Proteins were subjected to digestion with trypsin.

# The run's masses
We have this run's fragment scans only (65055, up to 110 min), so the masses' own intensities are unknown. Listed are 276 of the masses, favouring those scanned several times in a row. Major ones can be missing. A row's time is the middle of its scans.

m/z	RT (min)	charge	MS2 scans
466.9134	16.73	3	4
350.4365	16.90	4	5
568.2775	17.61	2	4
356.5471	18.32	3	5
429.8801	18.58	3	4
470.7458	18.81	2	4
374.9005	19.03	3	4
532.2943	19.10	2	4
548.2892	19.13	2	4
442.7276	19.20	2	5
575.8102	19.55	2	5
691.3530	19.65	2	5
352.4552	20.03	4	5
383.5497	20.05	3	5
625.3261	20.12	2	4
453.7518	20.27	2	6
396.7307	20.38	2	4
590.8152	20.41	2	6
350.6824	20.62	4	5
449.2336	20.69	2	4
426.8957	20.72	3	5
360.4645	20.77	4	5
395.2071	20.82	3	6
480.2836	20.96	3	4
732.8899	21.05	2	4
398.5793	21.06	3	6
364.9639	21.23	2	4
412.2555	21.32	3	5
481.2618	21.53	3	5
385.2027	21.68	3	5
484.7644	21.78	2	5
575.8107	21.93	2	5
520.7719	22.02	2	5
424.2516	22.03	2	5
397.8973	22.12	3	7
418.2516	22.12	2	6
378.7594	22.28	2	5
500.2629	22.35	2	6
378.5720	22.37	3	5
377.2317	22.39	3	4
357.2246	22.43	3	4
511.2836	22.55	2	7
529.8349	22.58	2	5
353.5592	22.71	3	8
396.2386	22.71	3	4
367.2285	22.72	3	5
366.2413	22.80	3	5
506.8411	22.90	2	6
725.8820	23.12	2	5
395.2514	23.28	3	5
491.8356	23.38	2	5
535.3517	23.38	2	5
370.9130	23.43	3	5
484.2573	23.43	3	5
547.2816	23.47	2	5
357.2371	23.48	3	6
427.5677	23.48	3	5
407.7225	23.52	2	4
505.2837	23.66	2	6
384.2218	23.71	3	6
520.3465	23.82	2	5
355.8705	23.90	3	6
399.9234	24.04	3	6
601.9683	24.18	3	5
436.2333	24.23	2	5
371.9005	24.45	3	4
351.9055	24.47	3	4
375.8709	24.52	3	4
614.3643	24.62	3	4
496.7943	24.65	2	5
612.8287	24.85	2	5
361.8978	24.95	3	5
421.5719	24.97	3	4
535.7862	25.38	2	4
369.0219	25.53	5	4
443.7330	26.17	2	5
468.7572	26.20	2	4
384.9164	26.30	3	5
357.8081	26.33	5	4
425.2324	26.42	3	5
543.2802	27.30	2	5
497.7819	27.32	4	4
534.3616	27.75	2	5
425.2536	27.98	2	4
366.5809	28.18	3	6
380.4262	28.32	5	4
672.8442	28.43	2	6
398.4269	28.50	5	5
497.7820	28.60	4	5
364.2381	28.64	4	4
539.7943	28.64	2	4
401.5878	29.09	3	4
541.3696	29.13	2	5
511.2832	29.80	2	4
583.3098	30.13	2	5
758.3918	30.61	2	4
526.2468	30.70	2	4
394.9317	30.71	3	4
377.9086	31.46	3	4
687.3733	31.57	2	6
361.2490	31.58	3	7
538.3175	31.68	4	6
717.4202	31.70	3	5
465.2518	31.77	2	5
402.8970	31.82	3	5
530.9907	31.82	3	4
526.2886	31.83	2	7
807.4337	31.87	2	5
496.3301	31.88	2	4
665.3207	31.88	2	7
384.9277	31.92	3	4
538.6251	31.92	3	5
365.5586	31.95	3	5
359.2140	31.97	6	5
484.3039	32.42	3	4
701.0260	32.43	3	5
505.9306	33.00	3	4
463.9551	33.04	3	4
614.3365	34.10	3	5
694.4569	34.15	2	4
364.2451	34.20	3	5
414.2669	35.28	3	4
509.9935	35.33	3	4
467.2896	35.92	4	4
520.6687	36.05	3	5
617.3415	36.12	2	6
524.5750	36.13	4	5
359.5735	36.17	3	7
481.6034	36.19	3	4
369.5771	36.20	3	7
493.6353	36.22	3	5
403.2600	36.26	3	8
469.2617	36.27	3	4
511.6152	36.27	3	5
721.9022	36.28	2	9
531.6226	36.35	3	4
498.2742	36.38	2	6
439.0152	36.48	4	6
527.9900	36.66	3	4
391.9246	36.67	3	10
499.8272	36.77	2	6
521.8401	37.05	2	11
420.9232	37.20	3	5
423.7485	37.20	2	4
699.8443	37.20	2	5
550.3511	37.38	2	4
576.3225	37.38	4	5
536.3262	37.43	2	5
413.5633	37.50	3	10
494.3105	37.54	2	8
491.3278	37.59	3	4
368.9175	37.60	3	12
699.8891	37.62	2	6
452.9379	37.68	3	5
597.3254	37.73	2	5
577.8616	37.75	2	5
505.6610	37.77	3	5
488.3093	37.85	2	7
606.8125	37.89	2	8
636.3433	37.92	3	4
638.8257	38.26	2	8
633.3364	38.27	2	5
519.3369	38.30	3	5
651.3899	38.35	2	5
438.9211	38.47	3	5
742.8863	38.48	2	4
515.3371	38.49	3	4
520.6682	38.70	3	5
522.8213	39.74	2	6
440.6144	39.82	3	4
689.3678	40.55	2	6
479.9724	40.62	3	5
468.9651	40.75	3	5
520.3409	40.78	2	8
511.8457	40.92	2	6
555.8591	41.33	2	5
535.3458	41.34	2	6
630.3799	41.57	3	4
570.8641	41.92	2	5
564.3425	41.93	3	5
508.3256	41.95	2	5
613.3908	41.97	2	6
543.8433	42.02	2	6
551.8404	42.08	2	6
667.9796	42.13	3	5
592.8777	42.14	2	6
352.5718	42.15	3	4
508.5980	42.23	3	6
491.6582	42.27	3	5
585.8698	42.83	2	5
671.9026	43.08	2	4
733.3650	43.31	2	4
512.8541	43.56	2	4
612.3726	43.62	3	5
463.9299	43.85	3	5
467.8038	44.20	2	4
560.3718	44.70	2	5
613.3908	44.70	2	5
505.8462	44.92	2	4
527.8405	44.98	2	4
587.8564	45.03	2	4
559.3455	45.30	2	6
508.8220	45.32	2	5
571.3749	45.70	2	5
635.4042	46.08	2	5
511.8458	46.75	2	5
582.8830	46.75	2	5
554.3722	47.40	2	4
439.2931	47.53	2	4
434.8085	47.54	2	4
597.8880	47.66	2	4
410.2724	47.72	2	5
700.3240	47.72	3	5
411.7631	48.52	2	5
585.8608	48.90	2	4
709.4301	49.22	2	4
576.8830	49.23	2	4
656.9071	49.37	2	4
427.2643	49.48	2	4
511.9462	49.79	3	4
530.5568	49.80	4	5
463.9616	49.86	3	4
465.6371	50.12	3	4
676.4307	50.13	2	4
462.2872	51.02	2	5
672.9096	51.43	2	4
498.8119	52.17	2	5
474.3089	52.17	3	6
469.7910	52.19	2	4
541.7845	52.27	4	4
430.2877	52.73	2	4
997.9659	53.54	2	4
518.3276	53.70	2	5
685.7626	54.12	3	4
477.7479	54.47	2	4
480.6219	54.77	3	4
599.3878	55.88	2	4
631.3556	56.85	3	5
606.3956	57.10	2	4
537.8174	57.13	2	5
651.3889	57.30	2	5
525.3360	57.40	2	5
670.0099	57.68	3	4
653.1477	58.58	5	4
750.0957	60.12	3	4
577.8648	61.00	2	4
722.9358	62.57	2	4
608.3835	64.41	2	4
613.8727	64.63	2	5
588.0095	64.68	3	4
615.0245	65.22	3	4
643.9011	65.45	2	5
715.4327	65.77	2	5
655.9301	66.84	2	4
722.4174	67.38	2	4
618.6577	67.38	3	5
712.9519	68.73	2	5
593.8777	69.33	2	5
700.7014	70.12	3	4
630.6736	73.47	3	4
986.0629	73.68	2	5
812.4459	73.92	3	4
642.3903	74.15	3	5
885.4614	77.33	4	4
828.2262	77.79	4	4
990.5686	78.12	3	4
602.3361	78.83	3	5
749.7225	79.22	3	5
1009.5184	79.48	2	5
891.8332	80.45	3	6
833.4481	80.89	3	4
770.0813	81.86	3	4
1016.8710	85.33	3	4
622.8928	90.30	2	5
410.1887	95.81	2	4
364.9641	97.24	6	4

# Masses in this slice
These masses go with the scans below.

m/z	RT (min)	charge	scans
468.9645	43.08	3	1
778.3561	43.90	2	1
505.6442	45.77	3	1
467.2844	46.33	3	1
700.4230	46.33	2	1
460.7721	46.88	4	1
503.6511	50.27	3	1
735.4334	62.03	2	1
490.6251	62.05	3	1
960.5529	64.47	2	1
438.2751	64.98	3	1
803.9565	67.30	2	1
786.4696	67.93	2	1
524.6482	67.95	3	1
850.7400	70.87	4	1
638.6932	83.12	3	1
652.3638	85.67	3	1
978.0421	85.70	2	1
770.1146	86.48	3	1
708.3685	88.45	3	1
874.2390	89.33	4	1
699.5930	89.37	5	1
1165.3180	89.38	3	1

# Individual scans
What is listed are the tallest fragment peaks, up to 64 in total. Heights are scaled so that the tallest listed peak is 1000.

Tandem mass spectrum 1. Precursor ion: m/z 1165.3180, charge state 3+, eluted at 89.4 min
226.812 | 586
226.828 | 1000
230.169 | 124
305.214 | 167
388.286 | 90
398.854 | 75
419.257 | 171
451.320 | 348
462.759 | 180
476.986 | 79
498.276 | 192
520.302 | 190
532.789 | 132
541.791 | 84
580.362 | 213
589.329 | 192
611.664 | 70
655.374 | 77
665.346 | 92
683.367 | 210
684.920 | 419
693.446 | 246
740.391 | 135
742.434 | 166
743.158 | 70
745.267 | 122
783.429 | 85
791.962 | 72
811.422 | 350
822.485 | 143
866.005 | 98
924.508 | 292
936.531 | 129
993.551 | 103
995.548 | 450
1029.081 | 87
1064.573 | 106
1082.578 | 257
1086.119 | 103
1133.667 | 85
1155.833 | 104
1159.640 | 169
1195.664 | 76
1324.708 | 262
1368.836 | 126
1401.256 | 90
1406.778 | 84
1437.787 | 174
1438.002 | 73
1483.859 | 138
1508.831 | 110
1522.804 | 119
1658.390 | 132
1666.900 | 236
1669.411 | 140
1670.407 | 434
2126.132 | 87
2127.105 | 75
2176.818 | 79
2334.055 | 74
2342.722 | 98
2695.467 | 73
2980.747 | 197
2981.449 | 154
Labelled peaks:
* 451.320 = y1 +K(tmtpro)
* 580.362 = y2 +E
* 693.446 = y3 +L
* 822.485 = y4 +E
* 936.531 = y5 +N
* 1368.836 = y6 +K(tmtpro)
* 684.920 = y6 2+
* 1483.859 = y7 +D
* 742.434 = y7 2+
* 791.962 = y8 2+ +V
* 993.551 = y11 2+ +QQF
* 1029.081 = y12 2+ +A
* 419.257 = b1 +(tmtpro)-N
* 520.302 = b2 +T
* 683.367 = b3 +Y
* 740.391 = b4 +G
* 811.422 = b5 +A
* 924.508 = b6 +L
* 995.548 = b7 +A
* 1082.578 = b8 +S
* 1195.664 = b9 +L
* 1324.708 = b10 +E
* 1437.787 = b11 +L
* 1508.831 = b12 +A
* 1401.256 = b20 2+
* 1064.573 = b8-H2O
* 655.374 = a3
* 783.429 = a5
* 1159.640 = prec-NH3 3+
* 305.214 = whole tag
Call: (tmtpro)-NTYGALASLELAQQFVDK(tmtpro)NELEK(tmtpro) - 99%

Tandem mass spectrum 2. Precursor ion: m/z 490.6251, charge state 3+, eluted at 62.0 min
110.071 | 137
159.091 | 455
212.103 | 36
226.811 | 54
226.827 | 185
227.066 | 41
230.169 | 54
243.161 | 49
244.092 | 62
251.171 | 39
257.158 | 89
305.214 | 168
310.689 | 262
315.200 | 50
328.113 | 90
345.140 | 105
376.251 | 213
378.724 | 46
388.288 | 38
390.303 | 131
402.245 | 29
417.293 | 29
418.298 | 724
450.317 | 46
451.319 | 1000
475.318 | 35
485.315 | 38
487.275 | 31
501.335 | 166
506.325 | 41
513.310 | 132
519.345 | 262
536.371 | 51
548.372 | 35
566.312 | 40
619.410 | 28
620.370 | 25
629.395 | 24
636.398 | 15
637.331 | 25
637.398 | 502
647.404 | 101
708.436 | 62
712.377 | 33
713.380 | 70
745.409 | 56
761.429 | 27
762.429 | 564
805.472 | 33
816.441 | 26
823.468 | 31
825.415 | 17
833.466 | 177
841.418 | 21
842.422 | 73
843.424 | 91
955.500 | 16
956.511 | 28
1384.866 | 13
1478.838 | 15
Labelled peaks:
* 451.319 = y1 +K(tmtpro)
* 637.398 = y2 +W
* 708.436 = y3 +A
* 823.468 = y4 +D
* 418.298 = b1 +(tmtpro)-I
* 519.345 = b2 +T
* 647.404 = b3 +Q
* 762.429 = b4 +D
* 833.466 = b5 +A
* 620.370 = y2-NH3
* 310.689 = y2-NH3 2+
* 501.335 = b2-H2O
* 629.395 = b3-H2O
* 745.409 = b4-NH3
* 816.441 = b5-NH3
* 390.303 = a1
* 619.410 = a3
* 805.472 = a5
* 244.092 = internal QD
* 345.140 = internal TQD
* 159.091 = Imm-W
* 305.214 = whole tag
Call: (tmtpro)-ITQDAWK(tmtpro) - 99%

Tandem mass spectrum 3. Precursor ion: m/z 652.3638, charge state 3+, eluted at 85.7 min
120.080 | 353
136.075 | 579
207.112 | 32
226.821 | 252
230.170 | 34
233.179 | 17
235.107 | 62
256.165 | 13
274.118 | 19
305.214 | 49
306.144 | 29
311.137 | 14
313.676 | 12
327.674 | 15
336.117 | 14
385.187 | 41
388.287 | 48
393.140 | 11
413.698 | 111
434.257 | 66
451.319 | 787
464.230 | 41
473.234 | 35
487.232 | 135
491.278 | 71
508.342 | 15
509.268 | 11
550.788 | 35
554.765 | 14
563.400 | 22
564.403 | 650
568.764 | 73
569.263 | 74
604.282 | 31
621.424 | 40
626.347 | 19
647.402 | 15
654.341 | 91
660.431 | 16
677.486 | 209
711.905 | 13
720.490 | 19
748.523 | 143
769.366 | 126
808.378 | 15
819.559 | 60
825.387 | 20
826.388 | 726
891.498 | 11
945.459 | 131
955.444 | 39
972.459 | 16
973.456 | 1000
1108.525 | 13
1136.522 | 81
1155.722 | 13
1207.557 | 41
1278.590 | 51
Labelled peaks:
* 451.319 = y1 +K(tmtpro)
* 564.403 = y2 +L
* 677.486 = y3 +L
* 748.523 = y4 +A
* 819.559 = y5 +A
* 434.257 = b1 +(tmtpro)-E
* 491.278 = b2 +G
* 654.341 = b3 +Y
* 769.366 = b4 +D
* 826.388 = b5 +G
* 973.456 = b6 +F
* 1136.522 = b7 +Y
* 1207.557 = b8 +A
* 1278.590 = b9 +A
* 808.378 = b5-H2O
* 955.444 = b6-H2O
* 626.347 = a3
* 945.459 = a6
* 1108.525 = a7
* 207.112 = internal YA-CO
* 235.107 = internal YA
* 256.165 = internal AAL
* 306.144 = internal YAA
* 311.137 = internal FY
* 336.117 = internal GYD
* 393.140 = internal GYDG
* 120.080 = Imm-F
* 136.075 = Imm-Y
* 305.214 = whole tag
Call: (tmtpro)-EGYDGFYAALLK(tmtpro) - 99%

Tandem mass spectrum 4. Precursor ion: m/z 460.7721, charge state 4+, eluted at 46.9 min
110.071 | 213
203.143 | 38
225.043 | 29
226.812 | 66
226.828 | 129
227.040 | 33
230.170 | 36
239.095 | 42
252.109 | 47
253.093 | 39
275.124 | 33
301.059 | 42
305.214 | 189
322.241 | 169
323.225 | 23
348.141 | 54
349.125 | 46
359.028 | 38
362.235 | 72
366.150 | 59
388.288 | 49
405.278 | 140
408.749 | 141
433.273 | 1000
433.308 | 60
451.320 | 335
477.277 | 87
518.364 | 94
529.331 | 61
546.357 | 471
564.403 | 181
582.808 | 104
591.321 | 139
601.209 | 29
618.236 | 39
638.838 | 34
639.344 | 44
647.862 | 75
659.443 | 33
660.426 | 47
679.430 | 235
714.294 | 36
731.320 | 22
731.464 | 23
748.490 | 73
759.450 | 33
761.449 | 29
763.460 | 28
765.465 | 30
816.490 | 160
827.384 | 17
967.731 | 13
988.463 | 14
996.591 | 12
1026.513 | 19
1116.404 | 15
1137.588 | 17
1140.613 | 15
Labelled peaks:
* 451.320 = y1 +K(tmtpro)
* 564.403 = y2 +L
* 679.430 = y3 +D
* 816.490 = y4 +H
* 408.749 = y4 2+
* 477.277 = y5 2+ +H
* 591.321 = y7 2+ +NN
* 647.862 = y8 2+ +L
* 433.273 = b1 +(tmtpro)-Q
* 546.357 = b2 +L
* 659.443 = b3 +L
* 638.838 = b8 2+
* 433.308 = y1-H2O
* 582.808 = y7-NH3 2+
* 639.344 = y8-NH3 2+
* 529.331 = b2-NH3
* 405.278 = a1
* 518.364 = a2
* 252.109 = internal NH
* 253.093 = internal HD
* 275.124 = internal HH
* 366.150 = internal NNH
* 110.071 = Imm-H
* 305.214 = whole tag
Call: (tmtpro)-QLLNNHHDLK(tmtpro) - 99%

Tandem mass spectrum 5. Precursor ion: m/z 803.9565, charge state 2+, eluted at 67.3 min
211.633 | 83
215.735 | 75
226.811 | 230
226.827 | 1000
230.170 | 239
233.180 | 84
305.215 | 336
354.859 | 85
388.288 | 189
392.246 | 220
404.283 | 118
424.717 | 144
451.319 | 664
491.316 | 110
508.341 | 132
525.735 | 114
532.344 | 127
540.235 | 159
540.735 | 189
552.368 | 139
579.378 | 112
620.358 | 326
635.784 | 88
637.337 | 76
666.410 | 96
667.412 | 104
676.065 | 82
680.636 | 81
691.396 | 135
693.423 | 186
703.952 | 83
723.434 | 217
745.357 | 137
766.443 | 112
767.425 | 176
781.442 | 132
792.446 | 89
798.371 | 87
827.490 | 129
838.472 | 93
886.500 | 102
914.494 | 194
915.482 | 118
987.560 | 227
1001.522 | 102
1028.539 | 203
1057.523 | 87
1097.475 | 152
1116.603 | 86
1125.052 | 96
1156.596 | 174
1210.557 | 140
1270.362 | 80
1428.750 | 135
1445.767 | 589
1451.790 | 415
Labelled peaks:
* 451.319 = y1 +K(tmtpro)
* 579.378 = y2 +Q
* 693.423 = y3 +N
* 987.560 = y5 +FF
* 1116.603 = y6 +E
* 392.246 = b1 +(tmtpro)-S
* 491.316 = b2 +V
* 620.358 = b3 +E
* 767.425 = b4 +F
* 914.494 = b5 +F
* 1028.539 = b6 +N
* 1156.596 = b7 +Q
* 886.500 = a5
* 305.215 = whole tag
Call: (tmtpro)-SVEFFNQK(tmtpro) - 99%

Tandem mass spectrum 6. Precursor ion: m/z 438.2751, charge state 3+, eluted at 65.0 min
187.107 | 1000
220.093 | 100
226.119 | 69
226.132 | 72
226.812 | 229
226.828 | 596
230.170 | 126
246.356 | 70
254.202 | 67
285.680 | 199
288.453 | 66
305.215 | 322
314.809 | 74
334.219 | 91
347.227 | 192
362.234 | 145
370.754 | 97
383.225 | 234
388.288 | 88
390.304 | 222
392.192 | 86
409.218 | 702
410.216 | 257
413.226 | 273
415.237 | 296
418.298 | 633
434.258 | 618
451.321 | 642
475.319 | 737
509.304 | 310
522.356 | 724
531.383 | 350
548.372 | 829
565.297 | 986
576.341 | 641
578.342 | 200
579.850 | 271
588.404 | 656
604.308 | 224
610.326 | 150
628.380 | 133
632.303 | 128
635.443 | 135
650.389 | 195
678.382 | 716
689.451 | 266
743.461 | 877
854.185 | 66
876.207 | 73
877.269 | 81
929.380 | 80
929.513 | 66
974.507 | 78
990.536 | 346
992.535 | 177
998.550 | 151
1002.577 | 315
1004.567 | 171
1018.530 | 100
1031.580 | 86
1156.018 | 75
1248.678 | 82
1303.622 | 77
Labelled peaks: no assignments
Call: unassigned

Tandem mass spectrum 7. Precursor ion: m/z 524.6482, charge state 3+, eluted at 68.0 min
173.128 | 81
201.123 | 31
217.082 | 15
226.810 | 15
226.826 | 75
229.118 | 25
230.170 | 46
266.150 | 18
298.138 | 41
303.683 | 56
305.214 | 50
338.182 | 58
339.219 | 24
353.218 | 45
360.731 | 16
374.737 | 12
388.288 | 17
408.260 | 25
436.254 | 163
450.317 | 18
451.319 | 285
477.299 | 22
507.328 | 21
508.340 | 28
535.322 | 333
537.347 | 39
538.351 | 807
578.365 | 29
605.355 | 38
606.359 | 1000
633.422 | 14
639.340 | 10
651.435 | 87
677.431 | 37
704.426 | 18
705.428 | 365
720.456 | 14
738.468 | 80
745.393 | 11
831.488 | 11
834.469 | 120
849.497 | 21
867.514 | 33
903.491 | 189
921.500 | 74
Labelled peaks:
* 451.319 = y1 +K(tmtpro)
* 538.351 = y2 +S
* 651.435 = y3 +L
* 738.468 = y4 +S
* 867.514 = y5 +E
* 436.254 = b1 +(tmtpro)-M
* 535.322 = b2 +V
* 606.359 = b3 +A
* 705.428 = b4 +V
* 834.469 = b5 +E
* 921.500 = b6 +S
* 633.422 = y3-H2O
* 720.456 = y4-H2O
* 360.731 = y4-H2O 2+
* 849.497 = y5-H2O
* 903.491 = b6-H2O
* 408.260 = a1
* 507.328 = a2
* 578.365 = a3
* 677.431 = a4
* 173.128 = internal SL-CO
* 201.123 = internal SL
* 217.082 = internal ES
* 229.118 = internal VE
* 305.214 = whole tag
Call: (tmtpro)-MVAVESLSK(tmtpro) - 99%

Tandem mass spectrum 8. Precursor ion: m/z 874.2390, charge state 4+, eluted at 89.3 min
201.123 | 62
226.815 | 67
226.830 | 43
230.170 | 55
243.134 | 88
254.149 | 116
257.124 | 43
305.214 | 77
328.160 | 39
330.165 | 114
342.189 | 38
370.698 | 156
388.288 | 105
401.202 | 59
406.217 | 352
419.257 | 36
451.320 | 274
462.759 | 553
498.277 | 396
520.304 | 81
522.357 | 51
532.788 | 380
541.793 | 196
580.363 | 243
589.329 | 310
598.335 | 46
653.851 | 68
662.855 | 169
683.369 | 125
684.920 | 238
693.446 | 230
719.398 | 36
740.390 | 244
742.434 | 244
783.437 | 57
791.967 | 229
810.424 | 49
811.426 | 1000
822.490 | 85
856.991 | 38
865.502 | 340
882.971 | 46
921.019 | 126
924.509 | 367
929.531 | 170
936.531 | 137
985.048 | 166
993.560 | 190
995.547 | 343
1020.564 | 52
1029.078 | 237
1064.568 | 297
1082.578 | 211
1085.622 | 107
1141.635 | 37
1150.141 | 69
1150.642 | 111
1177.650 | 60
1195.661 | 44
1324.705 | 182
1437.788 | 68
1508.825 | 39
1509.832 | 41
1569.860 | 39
Same neutral mass as scan 1, in a different charge state and at about the same time. The peaks in common include that scan's y3, y4, y5, y6 2+, y7 2+, y8 2+, y11 2+ and y12 2+.
Labelled peaks:
* 451.320 = y1 +K(tmtpro)
* 580.363 = y2 +E
* 693.446 = y3 +L
* 822.490 = y4 +E
* 936.531 = y5 +N
* 684.920 = y6 2+ +K(tmtpro)
* 742.434 = y7 2+ +D
* 791.967 = y8 2+ +V
* 865.502 = y9 2+ +F
* 929.531 = y10 2+ +Q
* 993.560 = y11 2+ +Q
* 1029.078 = y12 2+ +A
* 1085.622 = y13 2+ +L
* 1150.141 = y14 2+ +E
* 419.257 = b1 +(tmtpro)-N
* 520.304 = b2 +T
* 683.369 = b3 +Y
* 740.390 = b4 +G
* 811.426 = b5 +A
* 924.509 = b6 +L
* 995.547 = b7 +A
* 1082.578 = b8 +S
* 1195.661 = b9 +L
* 1324.705 = b10 +E
* 1437.788 = b11 +L
* 1508.825 = b12 +A
* 856.991 = y9-NH3 2+
* 921.019 = y10-NH3 2+
* 985.048 = y11-NH3 2+
* 1020.564 = y12-NH3 2+
* 1141.635 = y14-NH3 2+
* 1064.568 = b8-H2O
* 1177.650 = b9-H2O
* 201.123 = internal SL
* 243.134 = internal LE
* 257.124 = internal QQ
* 328.160 = internal AQQ
* 330.165 = internal SLE
* 401.202 = internal ASLE
* 305.214 = whole tag
* 1150.642 = y14 2+ 13C
* 1509.832 = b12 13C
Call: (tmtpro)-NTYGALASLELAQQFVDK(tmtpro)NELEK(tmtpro) - 99%

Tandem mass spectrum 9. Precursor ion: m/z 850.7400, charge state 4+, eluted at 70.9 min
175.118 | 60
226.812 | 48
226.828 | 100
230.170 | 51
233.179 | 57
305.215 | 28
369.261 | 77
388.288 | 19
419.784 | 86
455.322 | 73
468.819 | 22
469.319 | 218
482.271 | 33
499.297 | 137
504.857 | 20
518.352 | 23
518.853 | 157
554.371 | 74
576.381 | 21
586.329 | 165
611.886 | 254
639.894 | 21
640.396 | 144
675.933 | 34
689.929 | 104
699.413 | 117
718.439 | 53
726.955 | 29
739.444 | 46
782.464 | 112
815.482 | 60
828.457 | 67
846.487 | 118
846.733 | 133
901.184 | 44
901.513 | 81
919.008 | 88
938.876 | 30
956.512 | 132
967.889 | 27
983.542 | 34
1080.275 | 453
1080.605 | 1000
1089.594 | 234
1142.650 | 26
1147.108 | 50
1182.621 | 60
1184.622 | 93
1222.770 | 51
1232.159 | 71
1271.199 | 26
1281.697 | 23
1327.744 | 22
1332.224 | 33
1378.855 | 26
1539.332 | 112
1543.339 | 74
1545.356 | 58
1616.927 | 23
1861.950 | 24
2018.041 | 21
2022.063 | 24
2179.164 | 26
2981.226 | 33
Labelled peaks:
* 175.118 = y1 +R
* 499.297 = y4 +PNL
* 586.329 = y5 +S
* 699.413 = y6 +I
* 828.457 = y7 +E
* 956.512 = y8 +Q
* 1184.622 = y10 +EV
* 1616.927 = y11 +K(tmtpro)
* 919.008 = y13 2+ +GY
* 1089.594 = y17 2+
* 1147.108 = y18 2+ +D
* 1182.621 = y19 2+ +A
* 1232.159 = y20 2+ +V
* 1281.697 = y21 2+ +V
* 1332.224 = y22 2+ +T
* 369.261 = b1 2+ +(tmtpro)-K(tmtpro)
* 419.784 = b2 2+ +T
* 469.319 = b3 2+ +V
* 518.853 = b4 2+ +V
* 554.371 = b5 2+ +A
* 1222.770 = b6 +D
* 611.886 = b6 2+
* 640.396 = b7 2+ +G
* 1378.855 = b8 +V
* 689.929 = b8 2+
* 718.439 = b9 2+ +G
* 782.464 = b10 2+ +Q
* 739.444 = b13 3+ +GYK(tmtpro)
* 815.482 = b15 3+ +EV
* 901.184 = b17 3+ +QE
* 938.876 = b18 3+ +I
* 967.889 = b19 3+ +S
* 482.271 = y4-NH3
* 846.487 = prec-NH3 4+
* 305.215 = whole tag
* 846.733 = prec-NH3 4+ 13C
* 901.513 = b17 3+ 13C
Call: (tmtpro)-K(tmtpro)TVVADGVGQGYK(tmtpro)EVQEISPNLR - 99%

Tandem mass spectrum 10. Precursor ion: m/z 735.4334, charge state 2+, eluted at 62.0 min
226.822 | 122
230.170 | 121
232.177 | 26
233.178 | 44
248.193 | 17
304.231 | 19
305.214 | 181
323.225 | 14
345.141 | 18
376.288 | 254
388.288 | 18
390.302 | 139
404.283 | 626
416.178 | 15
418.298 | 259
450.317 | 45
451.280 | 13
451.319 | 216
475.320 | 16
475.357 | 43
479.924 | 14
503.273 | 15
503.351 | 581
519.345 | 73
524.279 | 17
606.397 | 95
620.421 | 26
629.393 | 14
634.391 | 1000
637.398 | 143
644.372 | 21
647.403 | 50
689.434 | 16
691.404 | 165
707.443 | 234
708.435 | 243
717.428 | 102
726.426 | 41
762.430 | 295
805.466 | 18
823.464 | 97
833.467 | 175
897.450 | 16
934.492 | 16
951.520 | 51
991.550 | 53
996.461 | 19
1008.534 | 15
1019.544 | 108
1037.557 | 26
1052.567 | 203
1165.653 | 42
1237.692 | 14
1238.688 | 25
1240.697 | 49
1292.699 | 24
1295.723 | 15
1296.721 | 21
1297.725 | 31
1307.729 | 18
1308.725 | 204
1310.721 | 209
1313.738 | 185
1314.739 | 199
The same neutral mass as scan 2, at another charge and at about the same time. The peaks in common include scan 2's b2, b3, b4, b5, y1, y2, y3 and y4.
Labelled peaks:
* 451.319 = y1 +K(tmtpro)
* 637.398 = y2 +W
* 708.435 = y3 +A
* 823.464 = y4 +D
* 951.520 = y5 +Q
* 1052.567 = y6 +T
* 418.298 = b1 +(tmtpro)-I
* 519.345 = b2 +T
* 647.403 = b3 +Q
* 762.430 = b4 +D
* 833.467 = b5 +A
* 1019.544 = b6 +W
* 691.404 = y3-NH3
* 934.492 = y5-NH3
* 629.393 = b3-H2O
* 390.302 = a1
* 991.550 = a6
* 726.426 = prec-H2O 2+
* 345.141 = internal TQD
* 416.178 = internal TQDA
* 305.214 = whole tag
Call: (tmtpro)-ITQDAWK(tmtpro) - 99%

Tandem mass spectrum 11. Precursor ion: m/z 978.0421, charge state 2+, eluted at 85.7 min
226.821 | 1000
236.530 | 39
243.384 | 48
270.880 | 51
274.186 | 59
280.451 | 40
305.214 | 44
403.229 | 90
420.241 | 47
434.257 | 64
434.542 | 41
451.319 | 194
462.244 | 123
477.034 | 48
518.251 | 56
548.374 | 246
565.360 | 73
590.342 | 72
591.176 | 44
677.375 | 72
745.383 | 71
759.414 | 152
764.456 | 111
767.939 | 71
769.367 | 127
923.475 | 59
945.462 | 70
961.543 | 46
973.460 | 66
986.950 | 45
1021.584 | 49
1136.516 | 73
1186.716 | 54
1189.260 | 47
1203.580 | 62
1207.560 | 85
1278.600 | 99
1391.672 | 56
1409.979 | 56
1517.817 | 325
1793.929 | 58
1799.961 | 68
Same neutral mass as scan 3, in a different charge state and at about the same time. Shared peaks include scan 3's b1, b4, b6, b7, b8, b9 and y1.
Labelled peaks:
* 451.319 = y1 +K(tmtpro)
* 565.360 = y7 2+
* 1186.716 = y8 +G
* 434.257 = b1 +(tmtpro)-E
* 769.367 = b4 +GYD
* 973.460 = b6 +GF
* 1136.516 = b7 +Y
* 1207.560 = b8 +A
* 1278.600 = b9 +A
* 1391.672 = b10 +L
* 945.462 = a6
* 305.214 = whole tag
Call: (tmtpro)-EGYDGFYAALLK(tmtpro) - 99%

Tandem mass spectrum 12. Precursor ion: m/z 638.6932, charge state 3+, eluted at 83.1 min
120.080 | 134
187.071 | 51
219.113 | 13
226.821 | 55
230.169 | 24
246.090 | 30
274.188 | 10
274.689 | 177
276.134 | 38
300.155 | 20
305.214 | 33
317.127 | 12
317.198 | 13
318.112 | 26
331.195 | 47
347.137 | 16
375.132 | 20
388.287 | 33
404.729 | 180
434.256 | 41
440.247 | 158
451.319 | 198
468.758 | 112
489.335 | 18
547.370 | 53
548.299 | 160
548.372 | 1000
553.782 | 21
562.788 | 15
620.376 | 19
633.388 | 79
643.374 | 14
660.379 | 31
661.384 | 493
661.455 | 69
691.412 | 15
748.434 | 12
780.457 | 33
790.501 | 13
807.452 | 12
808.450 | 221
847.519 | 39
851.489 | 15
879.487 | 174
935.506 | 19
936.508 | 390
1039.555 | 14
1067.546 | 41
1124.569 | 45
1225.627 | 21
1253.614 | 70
Labelled peaks:
* 451.319 = y1 +K(tmtpro)
* 548.372 = y2 +P
* 274.689 = y2 2+
* 661.455 = y3 +L
* 790.501 = y4 +E
* 847.519 = y5 +G
* 434.256 = b1 +(tmtpro)-E
* 548.299 = b2 +N
* 661.384 = b3 +I
* 808.450 = b4 +F
* 879.487 = b5 +A
* 936.508 = b6 +G
* 1067.546 = b7 +M
* 1124.569 = b8 +G
* 1253.614 = b9 +E
* 643.374 = b3-H2O
* 633.388 = a3
* 780.457 = a4
* 851.489 = a5
* 1039.555 = a7
* 187.071 = internal GE
* 219.113 = internal FA
* 246.090 = internal GMG
* 276.134 = internal FAG
* 300.155 = internal GEL
* 317.127 = internal AGMG
* 318.112 = internal MGE
* 375.132 = internal GMGE
* 120.080 = Imm-F
* 305.214 = whole tag
Call: (tmtpro)-ENIFAGMGELPK(tmtpro) - 99%

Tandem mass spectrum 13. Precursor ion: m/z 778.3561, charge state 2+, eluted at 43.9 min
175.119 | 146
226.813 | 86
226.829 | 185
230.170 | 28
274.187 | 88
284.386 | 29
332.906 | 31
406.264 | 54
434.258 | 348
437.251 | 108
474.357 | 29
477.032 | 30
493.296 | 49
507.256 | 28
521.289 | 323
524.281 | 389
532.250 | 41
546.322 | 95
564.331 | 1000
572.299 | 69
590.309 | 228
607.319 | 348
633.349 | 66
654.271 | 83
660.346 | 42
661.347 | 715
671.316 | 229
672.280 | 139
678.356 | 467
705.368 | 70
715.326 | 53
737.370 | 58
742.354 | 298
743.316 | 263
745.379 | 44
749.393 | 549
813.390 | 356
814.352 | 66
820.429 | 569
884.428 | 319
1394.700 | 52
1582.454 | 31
Labelled peaks:
* 175.119 = y1 +R
* 274.187 = y2 +V
* 437.251 = y3 +Y
* 524.281 = y4 +S
* 671.316 = y5 +M(ox)
* 742.354 = y6 +A
* 813.390 = y7 +A
* 884.428 = y8 +A
* 434.258 = b1 +(tmtpro)-E
* 521.289 = b2 +S
* 672.280 = b3 +C(triox)
* 743.316 = b4 +A
* 814.352 = b5 +A
* 507.256 = y4-NH3
* 607.319 = y5-CH4SO
* 678.356 = y6-CH4SO
* 749.393 = y7-CH4SO
* 820.429 = y8-CH4SO
* 654.271 = b3-H2O
* 406.264 = a1
* 493.296 = a2
* 715.326 = a4
Call: (tmtpro)-ESC(triox)AAAM(ox)SYVR - 90%

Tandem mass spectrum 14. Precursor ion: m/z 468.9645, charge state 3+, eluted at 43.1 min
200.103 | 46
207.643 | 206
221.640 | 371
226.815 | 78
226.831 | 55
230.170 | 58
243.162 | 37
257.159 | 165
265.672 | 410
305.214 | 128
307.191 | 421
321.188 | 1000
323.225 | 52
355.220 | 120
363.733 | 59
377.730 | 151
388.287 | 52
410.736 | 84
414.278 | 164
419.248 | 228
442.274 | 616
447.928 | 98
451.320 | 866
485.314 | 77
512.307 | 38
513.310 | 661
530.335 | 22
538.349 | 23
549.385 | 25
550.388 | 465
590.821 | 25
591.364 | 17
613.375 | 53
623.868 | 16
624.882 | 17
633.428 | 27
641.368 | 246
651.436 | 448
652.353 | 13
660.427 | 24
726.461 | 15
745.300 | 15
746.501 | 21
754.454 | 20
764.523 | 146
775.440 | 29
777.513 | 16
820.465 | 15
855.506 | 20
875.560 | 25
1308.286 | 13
Labelled peaks:
* 451.320 = y1 +K(tmtpro)
* 550.388 = y2 +V
* 651.436 = y3 +T
* 764.523 = y4 +L
* 442.274 = b1 +(tmtpro)-H
* 221.640 = b1 2+
* 513.310 = b2 +A
* 257.159 = b2 2+
* 641.368 = b3 +Q
* 321.188 = b3 2+
* 754.454 = b4 +L
* 377.730 = b4 2+
* 855.506 = b5 +T
* 633.428 = y3-H2O
* 875.560 = y5-NH3
* 419.248 = b5-H2O 2+
* 414.278 = a1
* 485.314 = a2
* 613.375 = a3
* 726.461 = a4
* 200.103 = internal AQ
* 305.214 = whole tag
Call: (tmtpro)-HAQLTVK(tmtpro) - 99%

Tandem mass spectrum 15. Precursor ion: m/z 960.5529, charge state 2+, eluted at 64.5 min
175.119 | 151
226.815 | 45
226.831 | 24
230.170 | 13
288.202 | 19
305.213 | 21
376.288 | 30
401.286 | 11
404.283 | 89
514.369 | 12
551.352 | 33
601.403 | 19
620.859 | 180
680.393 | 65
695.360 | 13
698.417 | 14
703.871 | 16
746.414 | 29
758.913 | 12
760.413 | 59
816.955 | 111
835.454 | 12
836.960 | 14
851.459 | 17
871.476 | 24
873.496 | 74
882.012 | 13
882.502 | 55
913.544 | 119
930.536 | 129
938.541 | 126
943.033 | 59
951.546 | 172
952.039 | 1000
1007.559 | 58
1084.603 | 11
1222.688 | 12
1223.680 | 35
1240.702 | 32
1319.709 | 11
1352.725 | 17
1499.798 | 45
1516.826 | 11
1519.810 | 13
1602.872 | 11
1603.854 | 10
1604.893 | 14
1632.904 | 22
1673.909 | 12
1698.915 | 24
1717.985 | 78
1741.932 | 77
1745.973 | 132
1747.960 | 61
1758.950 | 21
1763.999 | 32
Labelled peaks:
* 175.119 = y1 +R
* 288.202 = y2 +L
* 401.286 = y3 +L
* 514.369 = y4 +I
* 601.403 = y5 +S
* 913.544 = y8 +PTN
* 1240.702 = y11 +GNR
* 620.859 = y11 2+
* 1516.826 = y13 +FE
* 758.913 = y13 2+
* 404.283 = b1 +(tmtpro)-V
* 551.352 = b2 +F
* 680.393 = b3 +E
* 851.459 = b5 +GN
* 1007.559 = b6 +R
* 1319.709 = b9 +PTN
* 703.871 = b10 2+ +S
* 1519.810 = b11 +I
* 760.413 = b11 2+
* 1632.904 = b12 +L
* 816.955 = b12 2+
* 1745.973 = b13 +L
* 873.496 = b13 2+
* 698.417 = y6-NH3
* 1222.688 = y11-H2O
* 1223.680 = y11-NH3
* 1352.725 = y12-NH3
* 1499.798 = y13-NH3
* 695.360 = b10-NH3 2+
* 376.288 = a1
* 1717.985 = a13
* 951.546 = prec-H2O 2+
* 952.039 = prec-NH3 2+
* 305.213 = whole tag
Call: (tmtpro)-VFEGNRPTNSILLR - 99%

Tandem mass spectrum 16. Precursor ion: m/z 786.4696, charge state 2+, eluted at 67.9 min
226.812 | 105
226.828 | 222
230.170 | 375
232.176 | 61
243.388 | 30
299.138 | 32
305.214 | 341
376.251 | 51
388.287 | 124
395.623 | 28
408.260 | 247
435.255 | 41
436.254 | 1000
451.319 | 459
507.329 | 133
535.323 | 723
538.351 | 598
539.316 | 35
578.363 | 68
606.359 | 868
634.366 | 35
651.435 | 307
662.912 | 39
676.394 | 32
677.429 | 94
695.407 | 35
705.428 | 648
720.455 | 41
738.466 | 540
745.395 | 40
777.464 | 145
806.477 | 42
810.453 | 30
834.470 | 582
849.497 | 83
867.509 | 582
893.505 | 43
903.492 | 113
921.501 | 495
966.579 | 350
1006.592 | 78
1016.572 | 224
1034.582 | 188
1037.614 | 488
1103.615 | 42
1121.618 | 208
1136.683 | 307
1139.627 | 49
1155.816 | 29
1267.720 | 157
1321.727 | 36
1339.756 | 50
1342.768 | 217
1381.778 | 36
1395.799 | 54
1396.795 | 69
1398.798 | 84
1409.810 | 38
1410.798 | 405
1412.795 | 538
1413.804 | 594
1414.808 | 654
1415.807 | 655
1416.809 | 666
The same neutral mass as scan 7, at another charge and at about the same time. Shared peaks include scan 7's b4, b5, b6, y1, y2, y3, y4 and y5.
Labelled peaks:
* 451.319 = y1 +K(tmtpro)
* 538.351 = y2 +S
* 651.435 = y3 +L
* 738.466 = y4 +S
* 867.509 = y5 +E
* 966.579 = y6 +V
* 1037.614 = y7 +A
* 1136.683 = y8 +V
* 436.254 = b1 +(tmtpro)-M
* 535.323 = b2 +V
* 606.359 = b3 +A
* 705.428 = b4 +V
* 834.470 = b5 +E
* 921.501 = b6 +S
* 1034.582 = b7 +L
* 1121.618 = b8 +S
* 720.455 = y4-H2O
* 849.497 = y5-H2O
* 903.492 = b6-H2O
* 1016.572 = b7-H2O
* 1103.615 = b8-H2O
* 408.260 = a1
* 507.329 = a2
* 578.363 = a3
* 677.429 = a4
* 806.477 = a5
* 893.505 = a6
* 1006.592 = a7
* 777.464 = prec-H2O 2+
* 305.214 = whole tag
Call: (tmtpro)-MVAVESLSK(tmtpro) - 99%

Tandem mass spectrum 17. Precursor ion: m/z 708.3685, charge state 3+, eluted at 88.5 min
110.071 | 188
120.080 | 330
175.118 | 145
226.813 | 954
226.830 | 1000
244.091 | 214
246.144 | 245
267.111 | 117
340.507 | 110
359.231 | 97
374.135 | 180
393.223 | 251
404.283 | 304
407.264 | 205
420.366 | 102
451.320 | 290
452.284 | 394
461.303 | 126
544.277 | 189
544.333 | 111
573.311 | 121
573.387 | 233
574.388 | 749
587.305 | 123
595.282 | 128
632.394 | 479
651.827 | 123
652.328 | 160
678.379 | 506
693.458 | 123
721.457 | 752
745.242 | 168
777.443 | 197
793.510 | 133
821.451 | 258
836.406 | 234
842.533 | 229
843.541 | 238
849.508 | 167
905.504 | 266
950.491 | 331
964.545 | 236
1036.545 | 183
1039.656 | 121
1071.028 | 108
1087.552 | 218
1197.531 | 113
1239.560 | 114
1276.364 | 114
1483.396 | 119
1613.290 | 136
Labelled peaks:
* 175.118 = y1 +R
* 393.223 = y3 +FA
* 595.282 = y5 +SD
* 821.451 = y7 +IL
* 950.491 = y8 +E
* 1087.552 = y9 +H
* 544.277 = y9 2+
* 836.406 = y14 2+
* 452.284 = b1 +(tmtpro)-F
* 678.379 = b3 +PE
* 777.443 = b4 +V
* 905.504 = b5 +Q
* 1036.545 = b6 +M
* 587.305 = b7 2+ +H
* 651.827 = b8 2+ +E
* 110.071 = Imm-H
* 120.080 = Imm-F
* 652.328 = b8 2+ 13C
Call: (tmtpro)-FPEVQMHEILSDFAR - 99%

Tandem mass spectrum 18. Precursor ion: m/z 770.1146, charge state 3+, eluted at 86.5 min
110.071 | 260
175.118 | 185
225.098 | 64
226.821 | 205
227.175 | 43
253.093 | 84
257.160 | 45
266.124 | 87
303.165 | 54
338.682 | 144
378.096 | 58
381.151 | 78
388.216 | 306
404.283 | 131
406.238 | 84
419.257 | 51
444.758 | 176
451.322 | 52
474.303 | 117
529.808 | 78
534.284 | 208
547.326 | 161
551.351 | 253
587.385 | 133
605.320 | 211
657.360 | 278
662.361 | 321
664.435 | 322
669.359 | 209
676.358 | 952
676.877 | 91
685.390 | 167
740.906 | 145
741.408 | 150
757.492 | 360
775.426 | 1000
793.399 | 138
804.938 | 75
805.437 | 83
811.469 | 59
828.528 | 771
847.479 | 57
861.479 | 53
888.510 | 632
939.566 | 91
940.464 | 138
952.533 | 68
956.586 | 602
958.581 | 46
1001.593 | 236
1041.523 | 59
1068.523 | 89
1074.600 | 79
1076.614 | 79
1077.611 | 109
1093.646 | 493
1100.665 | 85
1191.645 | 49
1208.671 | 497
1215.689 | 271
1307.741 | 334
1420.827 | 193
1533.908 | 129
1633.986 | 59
Labelled peaks:
* 175.118 = y1 +R
* 474.303 = y4 +SLV
* 587.385 = y5 +L
* 757.492 = y7 +GL
* 828.528 = y8 +A
* 956.586 = y9 +Q
* 1093.646 = y10 +H
* 547.326 = y10 2+
* 1208.671 = y11 +D
* 1307.741 = y12 +V
* 1420.827 = y13 +L
* 1533.908 = y14 +L
* 419.257 = b1 +(tmtpro)-N
* 534.284 = b2 +D
* 605.320 = b3 +A
* 676.358 = b4 +A
* 775.426 = b5 +V
* 888.510 = b6 +L
* 1001.593 = b7 +L
* 1100.665 = b8 +V
* 1215.689 = b9 +D
* 676.877 = b10 2+ +H
* 740.906 = b11 2+ +Q
* 804.938 = b13 2+ +AG
* 861.479 = b14 2+ +L
* 257.160 = y2-NH3
* 939.566 = y9-NH3
* 1076.614 = y10-NH3
* 1191.645 = y11-NH3
* 952.533 = b16-H2O 2+
* 225.098 = internal DH-CO
* 227.175 = internal LL
* 253.093 = internal DH
* 266.124 = internal HQ
* 381.151 = internal DHQ
* 110.071 = Imm-H
* 741.408 = b11 2+ 13C
* 805.437 = b13 2+ 13C
Call: (tmtpro)-NDAAVLLVDHQAGLLSLVR - 99%
Probably co-isolated: (tmtpro)-VFIM(ox)DDAEQFMPNYLR [z=3] - b2 551.351, y5 662.361, b3 664.435, y6 793.399, b4 811.469, y7 940.464, b6 1041.523, y8 1068.523

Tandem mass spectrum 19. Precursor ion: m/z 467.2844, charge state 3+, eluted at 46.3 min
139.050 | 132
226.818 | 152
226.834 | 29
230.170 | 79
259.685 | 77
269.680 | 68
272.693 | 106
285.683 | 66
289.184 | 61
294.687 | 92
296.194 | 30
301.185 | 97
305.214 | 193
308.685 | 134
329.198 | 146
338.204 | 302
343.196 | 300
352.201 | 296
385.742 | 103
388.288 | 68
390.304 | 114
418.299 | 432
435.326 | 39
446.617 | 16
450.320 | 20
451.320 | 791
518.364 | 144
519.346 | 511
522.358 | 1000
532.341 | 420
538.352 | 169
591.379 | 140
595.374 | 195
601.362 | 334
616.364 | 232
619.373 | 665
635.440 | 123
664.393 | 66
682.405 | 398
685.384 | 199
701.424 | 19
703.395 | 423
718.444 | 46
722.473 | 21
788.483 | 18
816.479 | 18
Labelled peaks:
* 451.320 = y1 +K(tmtpro)
* 538.352 = y2 +S
* 269.680 = y2 2+
* 595.374 = y3 +G
* 682.405 = y4 +S
* 418.299 = b1 +(tmtpro)-I
* 532.341 = b2 +N
* 619.373 = b3 +S
* 718.444 = b4 +V
* 289.184 = y3-H2O 2+
* 664.393 = y4-H2O
* 601.362 = b3-H2O
* 390.304 = a1
* 591.379 = a3
* 305.214 = whole tag
Call: (tmtpro)-INSVSGSK(tmtpro) - 99%

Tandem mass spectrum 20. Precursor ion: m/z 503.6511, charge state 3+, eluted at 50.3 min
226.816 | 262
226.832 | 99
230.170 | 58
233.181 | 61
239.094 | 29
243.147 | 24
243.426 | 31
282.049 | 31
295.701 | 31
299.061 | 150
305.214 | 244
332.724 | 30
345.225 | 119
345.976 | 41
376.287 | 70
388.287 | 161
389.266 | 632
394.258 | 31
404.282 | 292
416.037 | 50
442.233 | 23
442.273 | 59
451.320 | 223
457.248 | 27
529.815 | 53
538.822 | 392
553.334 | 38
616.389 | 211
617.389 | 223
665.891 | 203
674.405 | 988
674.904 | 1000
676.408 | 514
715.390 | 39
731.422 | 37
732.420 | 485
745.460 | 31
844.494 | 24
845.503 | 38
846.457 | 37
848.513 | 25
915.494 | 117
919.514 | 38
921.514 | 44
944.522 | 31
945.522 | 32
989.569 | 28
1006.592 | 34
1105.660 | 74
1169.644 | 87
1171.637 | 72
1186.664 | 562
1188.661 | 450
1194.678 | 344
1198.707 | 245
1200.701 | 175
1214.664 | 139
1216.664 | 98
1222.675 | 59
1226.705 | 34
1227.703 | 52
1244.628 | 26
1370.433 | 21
Labelled peaks:
* 451.320 = y1 +K(tmtpro)
* 332.724 = y3 2+ +GR
* 389.266 = y4 2+ +L
* 1006.592 = y6 +ND
* 1105.660 = y7 +V
* 553.334 = y7 2+
* 404.282 = b1 +(tmtpro)-V
* 617.389 = b3 +VN
* 732.420 = b4 +D
* 845.503 = b5 +L
* 529.815 = b7 2+ +GR
* 295.701 = y2-NH3 2+
* 989.569 = y6-NH3
* 715.390 = b4-NH3
* 376.287 = a1
* 305.214 = whole tag
Call: (tmtpro)-VVNDLGRK(tmtpro) - 99%

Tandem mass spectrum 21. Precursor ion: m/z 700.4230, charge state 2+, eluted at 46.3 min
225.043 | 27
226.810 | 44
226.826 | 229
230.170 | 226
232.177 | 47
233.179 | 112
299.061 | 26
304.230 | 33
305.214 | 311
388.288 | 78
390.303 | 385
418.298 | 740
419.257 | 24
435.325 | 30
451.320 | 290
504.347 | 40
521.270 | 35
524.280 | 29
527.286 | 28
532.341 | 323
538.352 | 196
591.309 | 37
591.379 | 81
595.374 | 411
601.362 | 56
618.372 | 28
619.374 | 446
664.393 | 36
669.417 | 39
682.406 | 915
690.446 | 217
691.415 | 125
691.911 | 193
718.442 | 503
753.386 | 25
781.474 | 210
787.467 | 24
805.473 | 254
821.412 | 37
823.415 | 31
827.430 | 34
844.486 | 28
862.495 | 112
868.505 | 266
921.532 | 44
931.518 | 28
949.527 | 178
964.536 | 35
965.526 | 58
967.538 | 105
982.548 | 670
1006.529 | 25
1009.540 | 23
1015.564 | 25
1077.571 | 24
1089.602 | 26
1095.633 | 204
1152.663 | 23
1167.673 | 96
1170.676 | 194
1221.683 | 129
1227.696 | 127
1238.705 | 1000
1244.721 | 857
The same neutral mass as scan 19, in a different charge state and at about the same time. Shared peaks include that scan's b1, b2, b3, b4, y1, y2, y3 and y4.
Labelled peaks:
* 451.320 = y1 +K(tmtpro)
* 538.352 = y2 +S
* 595.374 = y3 +G
* 682.406 = y4 +S
* 781.474 = y5 +V
* 868.505 = y6 +S
* 982.548 = y7 +N
* 418.298 = b1 +(tmtpro)-I
* 532.341 = b2 +N
* 619.374 = b3 +S
* 718.442 = b4 +V
* 805.473 = b5 +S
* 862.495 = b6 +G
* 949.527 = b7 +S
* 664.393 = y4-H2O
* 964.536 = y7-H2O
* 965.526 = y7-NH3
* 601.362 = b3-H2O
* 787.467 = b5-H2O
* 844.486 = b6-H2O
* 931.518 = b7-H2O
* 390.303 = a1
* 504.347 = a2
* 591.379 = a3
* 690.446 = a4
* 921.532 = a7
* 691.415 = prec-H2O 2+
* 691.911 = prec-NH3 2+
* 305.214 = whole tag
Call: (tmtpro)-INSVSGSK(tmtpro) - 99%

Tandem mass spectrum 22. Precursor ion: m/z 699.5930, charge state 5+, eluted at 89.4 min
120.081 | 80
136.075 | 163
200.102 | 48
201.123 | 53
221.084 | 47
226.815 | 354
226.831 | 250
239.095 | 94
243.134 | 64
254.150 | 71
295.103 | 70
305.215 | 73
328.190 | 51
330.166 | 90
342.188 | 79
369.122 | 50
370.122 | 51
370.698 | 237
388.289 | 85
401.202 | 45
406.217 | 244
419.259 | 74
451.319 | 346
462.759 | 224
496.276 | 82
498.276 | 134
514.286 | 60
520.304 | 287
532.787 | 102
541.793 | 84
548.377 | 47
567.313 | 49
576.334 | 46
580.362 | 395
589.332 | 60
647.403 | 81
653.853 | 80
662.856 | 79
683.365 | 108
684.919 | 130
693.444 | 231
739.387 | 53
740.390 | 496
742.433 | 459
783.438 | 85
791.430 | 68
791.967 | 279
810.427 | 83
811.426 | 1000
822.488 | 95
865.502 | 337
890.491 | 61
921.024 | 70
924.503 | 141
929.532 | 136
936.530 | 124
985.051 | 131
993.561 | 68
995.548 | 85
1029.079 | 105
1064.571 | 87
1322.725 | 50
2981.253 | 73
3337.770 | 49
The same neutral mass as scan 8, in a different charge state and at about the same time. Shared peaks include that scan's y5, y6 2+, y7 2+, y8 2+, y9 2+, y10 2+, y11 2+ and y12 2+.
Labelled peaks:
* 451.319 = y1 +K(tmtpro)
* 580.362 = y2 +E
* 693.444 = y3 +L
* 822.488 = y4 +E
* 936.530 = y5 +N
* 684.919 = y6 2+ +K(tmtpro)
* 742.433 = y7 2+ +D
* 791.967 = y8 2+ +V
* 865.502 = y9 2+ +F
* 929.532 = y10 2+ +Q
* 993.561 = y11 2+ +Q
* 1029.079 = y12 2+ +A
* 419.259 = b1 +(tmtpro)-N
* 520.304 = b2 +T
* 683.365 = b3 +Y
* 740.390 = b4 +G
* 811.426 = b5 +A
* 924.503 = b6 +L
* 995.548 = b7 +A
* 921.024 = y10-NH3 2+
* 985.051 = y11-NH3 2+
* 1064.571 = b8-H2O
* 200.102 = internal AQ
* 201.123 = internal SL
* 243.134 = internal LE
* 330.166 = internal SLE
* 401.202 = internal ASLE
* 647.403 = internal VDK(tmtpro)
* 120.081 = Imm-F
* 136.075 = Imm-Y
* 305.215 = whole tag
Call: (tmtpro)-NTYGALASLELAQQFVDK(tmtpro)NELEK(tmtpro) - 99%

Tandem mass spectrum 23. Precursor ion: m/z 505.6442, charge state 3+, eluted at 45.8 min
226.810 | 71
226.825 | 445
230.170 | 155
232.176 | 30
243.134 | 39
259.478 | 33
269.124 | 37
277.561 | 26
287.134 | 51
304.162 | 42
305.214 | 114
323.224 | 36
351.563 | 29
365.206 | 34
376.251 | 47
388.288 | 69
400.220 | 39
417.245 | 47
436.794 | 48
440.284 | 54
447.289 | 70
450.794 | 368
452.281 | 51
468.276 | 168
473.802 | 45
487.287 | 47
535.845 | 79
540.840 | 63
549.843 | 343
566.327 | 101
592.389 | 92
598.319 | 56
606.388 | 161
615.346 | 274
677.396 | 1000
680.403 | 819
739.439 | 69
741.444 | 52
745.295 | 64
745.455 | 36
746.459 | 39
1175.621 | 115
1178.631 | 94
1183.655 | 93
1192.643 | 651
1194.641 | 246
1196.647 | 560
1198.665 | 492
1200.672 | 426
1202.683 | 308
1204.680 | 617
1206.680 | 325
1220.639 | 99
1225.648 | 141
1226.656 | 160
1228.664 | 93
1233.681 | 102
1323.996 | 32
Labelled peaks:
* 304.162 = y2 +ER
* 417.245 = y3 +I
* 615.346 = y5 +PT
* 468.276 = b1 +(tmtpro)-Y
* 450.794 = b2 2+ +K(tmtpro)
* 549.843 = b4 2+ +PT
* 606.388 = b5 2+ +I
* 287.134 = y2-NH3
* 400.220 = y3-NH3
* 598.319 = y5-NH3
* 540.840 = b4-H2O 2+
* 440.284 = a1
* 305.214 = whole tag
Call: (tmtpro)-YK(tmtpro)PTIER - 90%

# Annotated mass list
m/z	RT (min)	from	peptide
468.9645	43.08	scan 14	(tmtpro)-HAQLTVK(tmtpro)
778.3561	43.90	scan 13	(tmtpro)-ESC(triox)AAAM(ox)SYVR
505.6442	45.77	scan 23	(tmtpro)-YK(tmtpro)PTIER
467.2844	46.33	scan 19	(tmtpro)-INSVSGSK(tmtpro)
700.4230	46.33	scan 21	(tmtpro)-INSVSGSK(tmtpro)
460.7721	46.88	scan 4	(tmtpro)-QLLNNHHDLK(tmtpro)
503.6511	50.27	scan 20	(tmtpro)-VVNDLGRK(tmtpro)
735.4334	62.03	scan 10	(tmtpro)-ITQDAWK(tmtpro)
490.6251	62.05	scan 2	(tmtpro)-ITQDAWK(tmtpro)
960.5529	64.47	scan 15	(tmtpro)-VFEGNRPTNSILLR
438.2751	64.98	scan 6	unknown
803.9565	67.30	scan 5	(tmtpro)-SVEFFNQK(tmtpro)
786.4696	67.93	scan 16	(tmtpro)-MVAVESLSK(tmtpro)
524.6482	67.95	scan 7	(tmtpro)-MVAVESLSK(tmtpro)
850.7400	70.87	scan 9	(tmtpro)-K(tmtpro)TVVADGVGQGYK(tmtpro)EVQEISPNLR
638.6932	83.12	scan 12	(tmtpro)-ENIFAGMGELPK(tmtpro)
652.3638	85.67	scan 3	(tmtpro)-EGYDGFYAALLK(tmtpro)
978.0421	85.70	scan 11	(tmtpro)-EGYDGFYAALLK(tmtpro)
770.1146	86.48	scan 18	(tmtpro)-NDAAVLLVDHQAGLLSLVR
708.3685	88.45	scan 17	(tmtpro)-FPEVQMHEILSDFAR
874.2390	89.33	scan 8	(tmtpro)-NTYGALASLELAQQFVDK(tmtpro)NELEK(tmtpro)
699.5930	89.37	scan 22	(tmtpro)-NTYGALASLELAQQFVDK(tmtpro)NELEK(tmtpro)
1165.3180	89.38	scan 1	(tmtpro)-NTYGALASLELAQQFVDK(tmtpro)NELEK(tmtpro)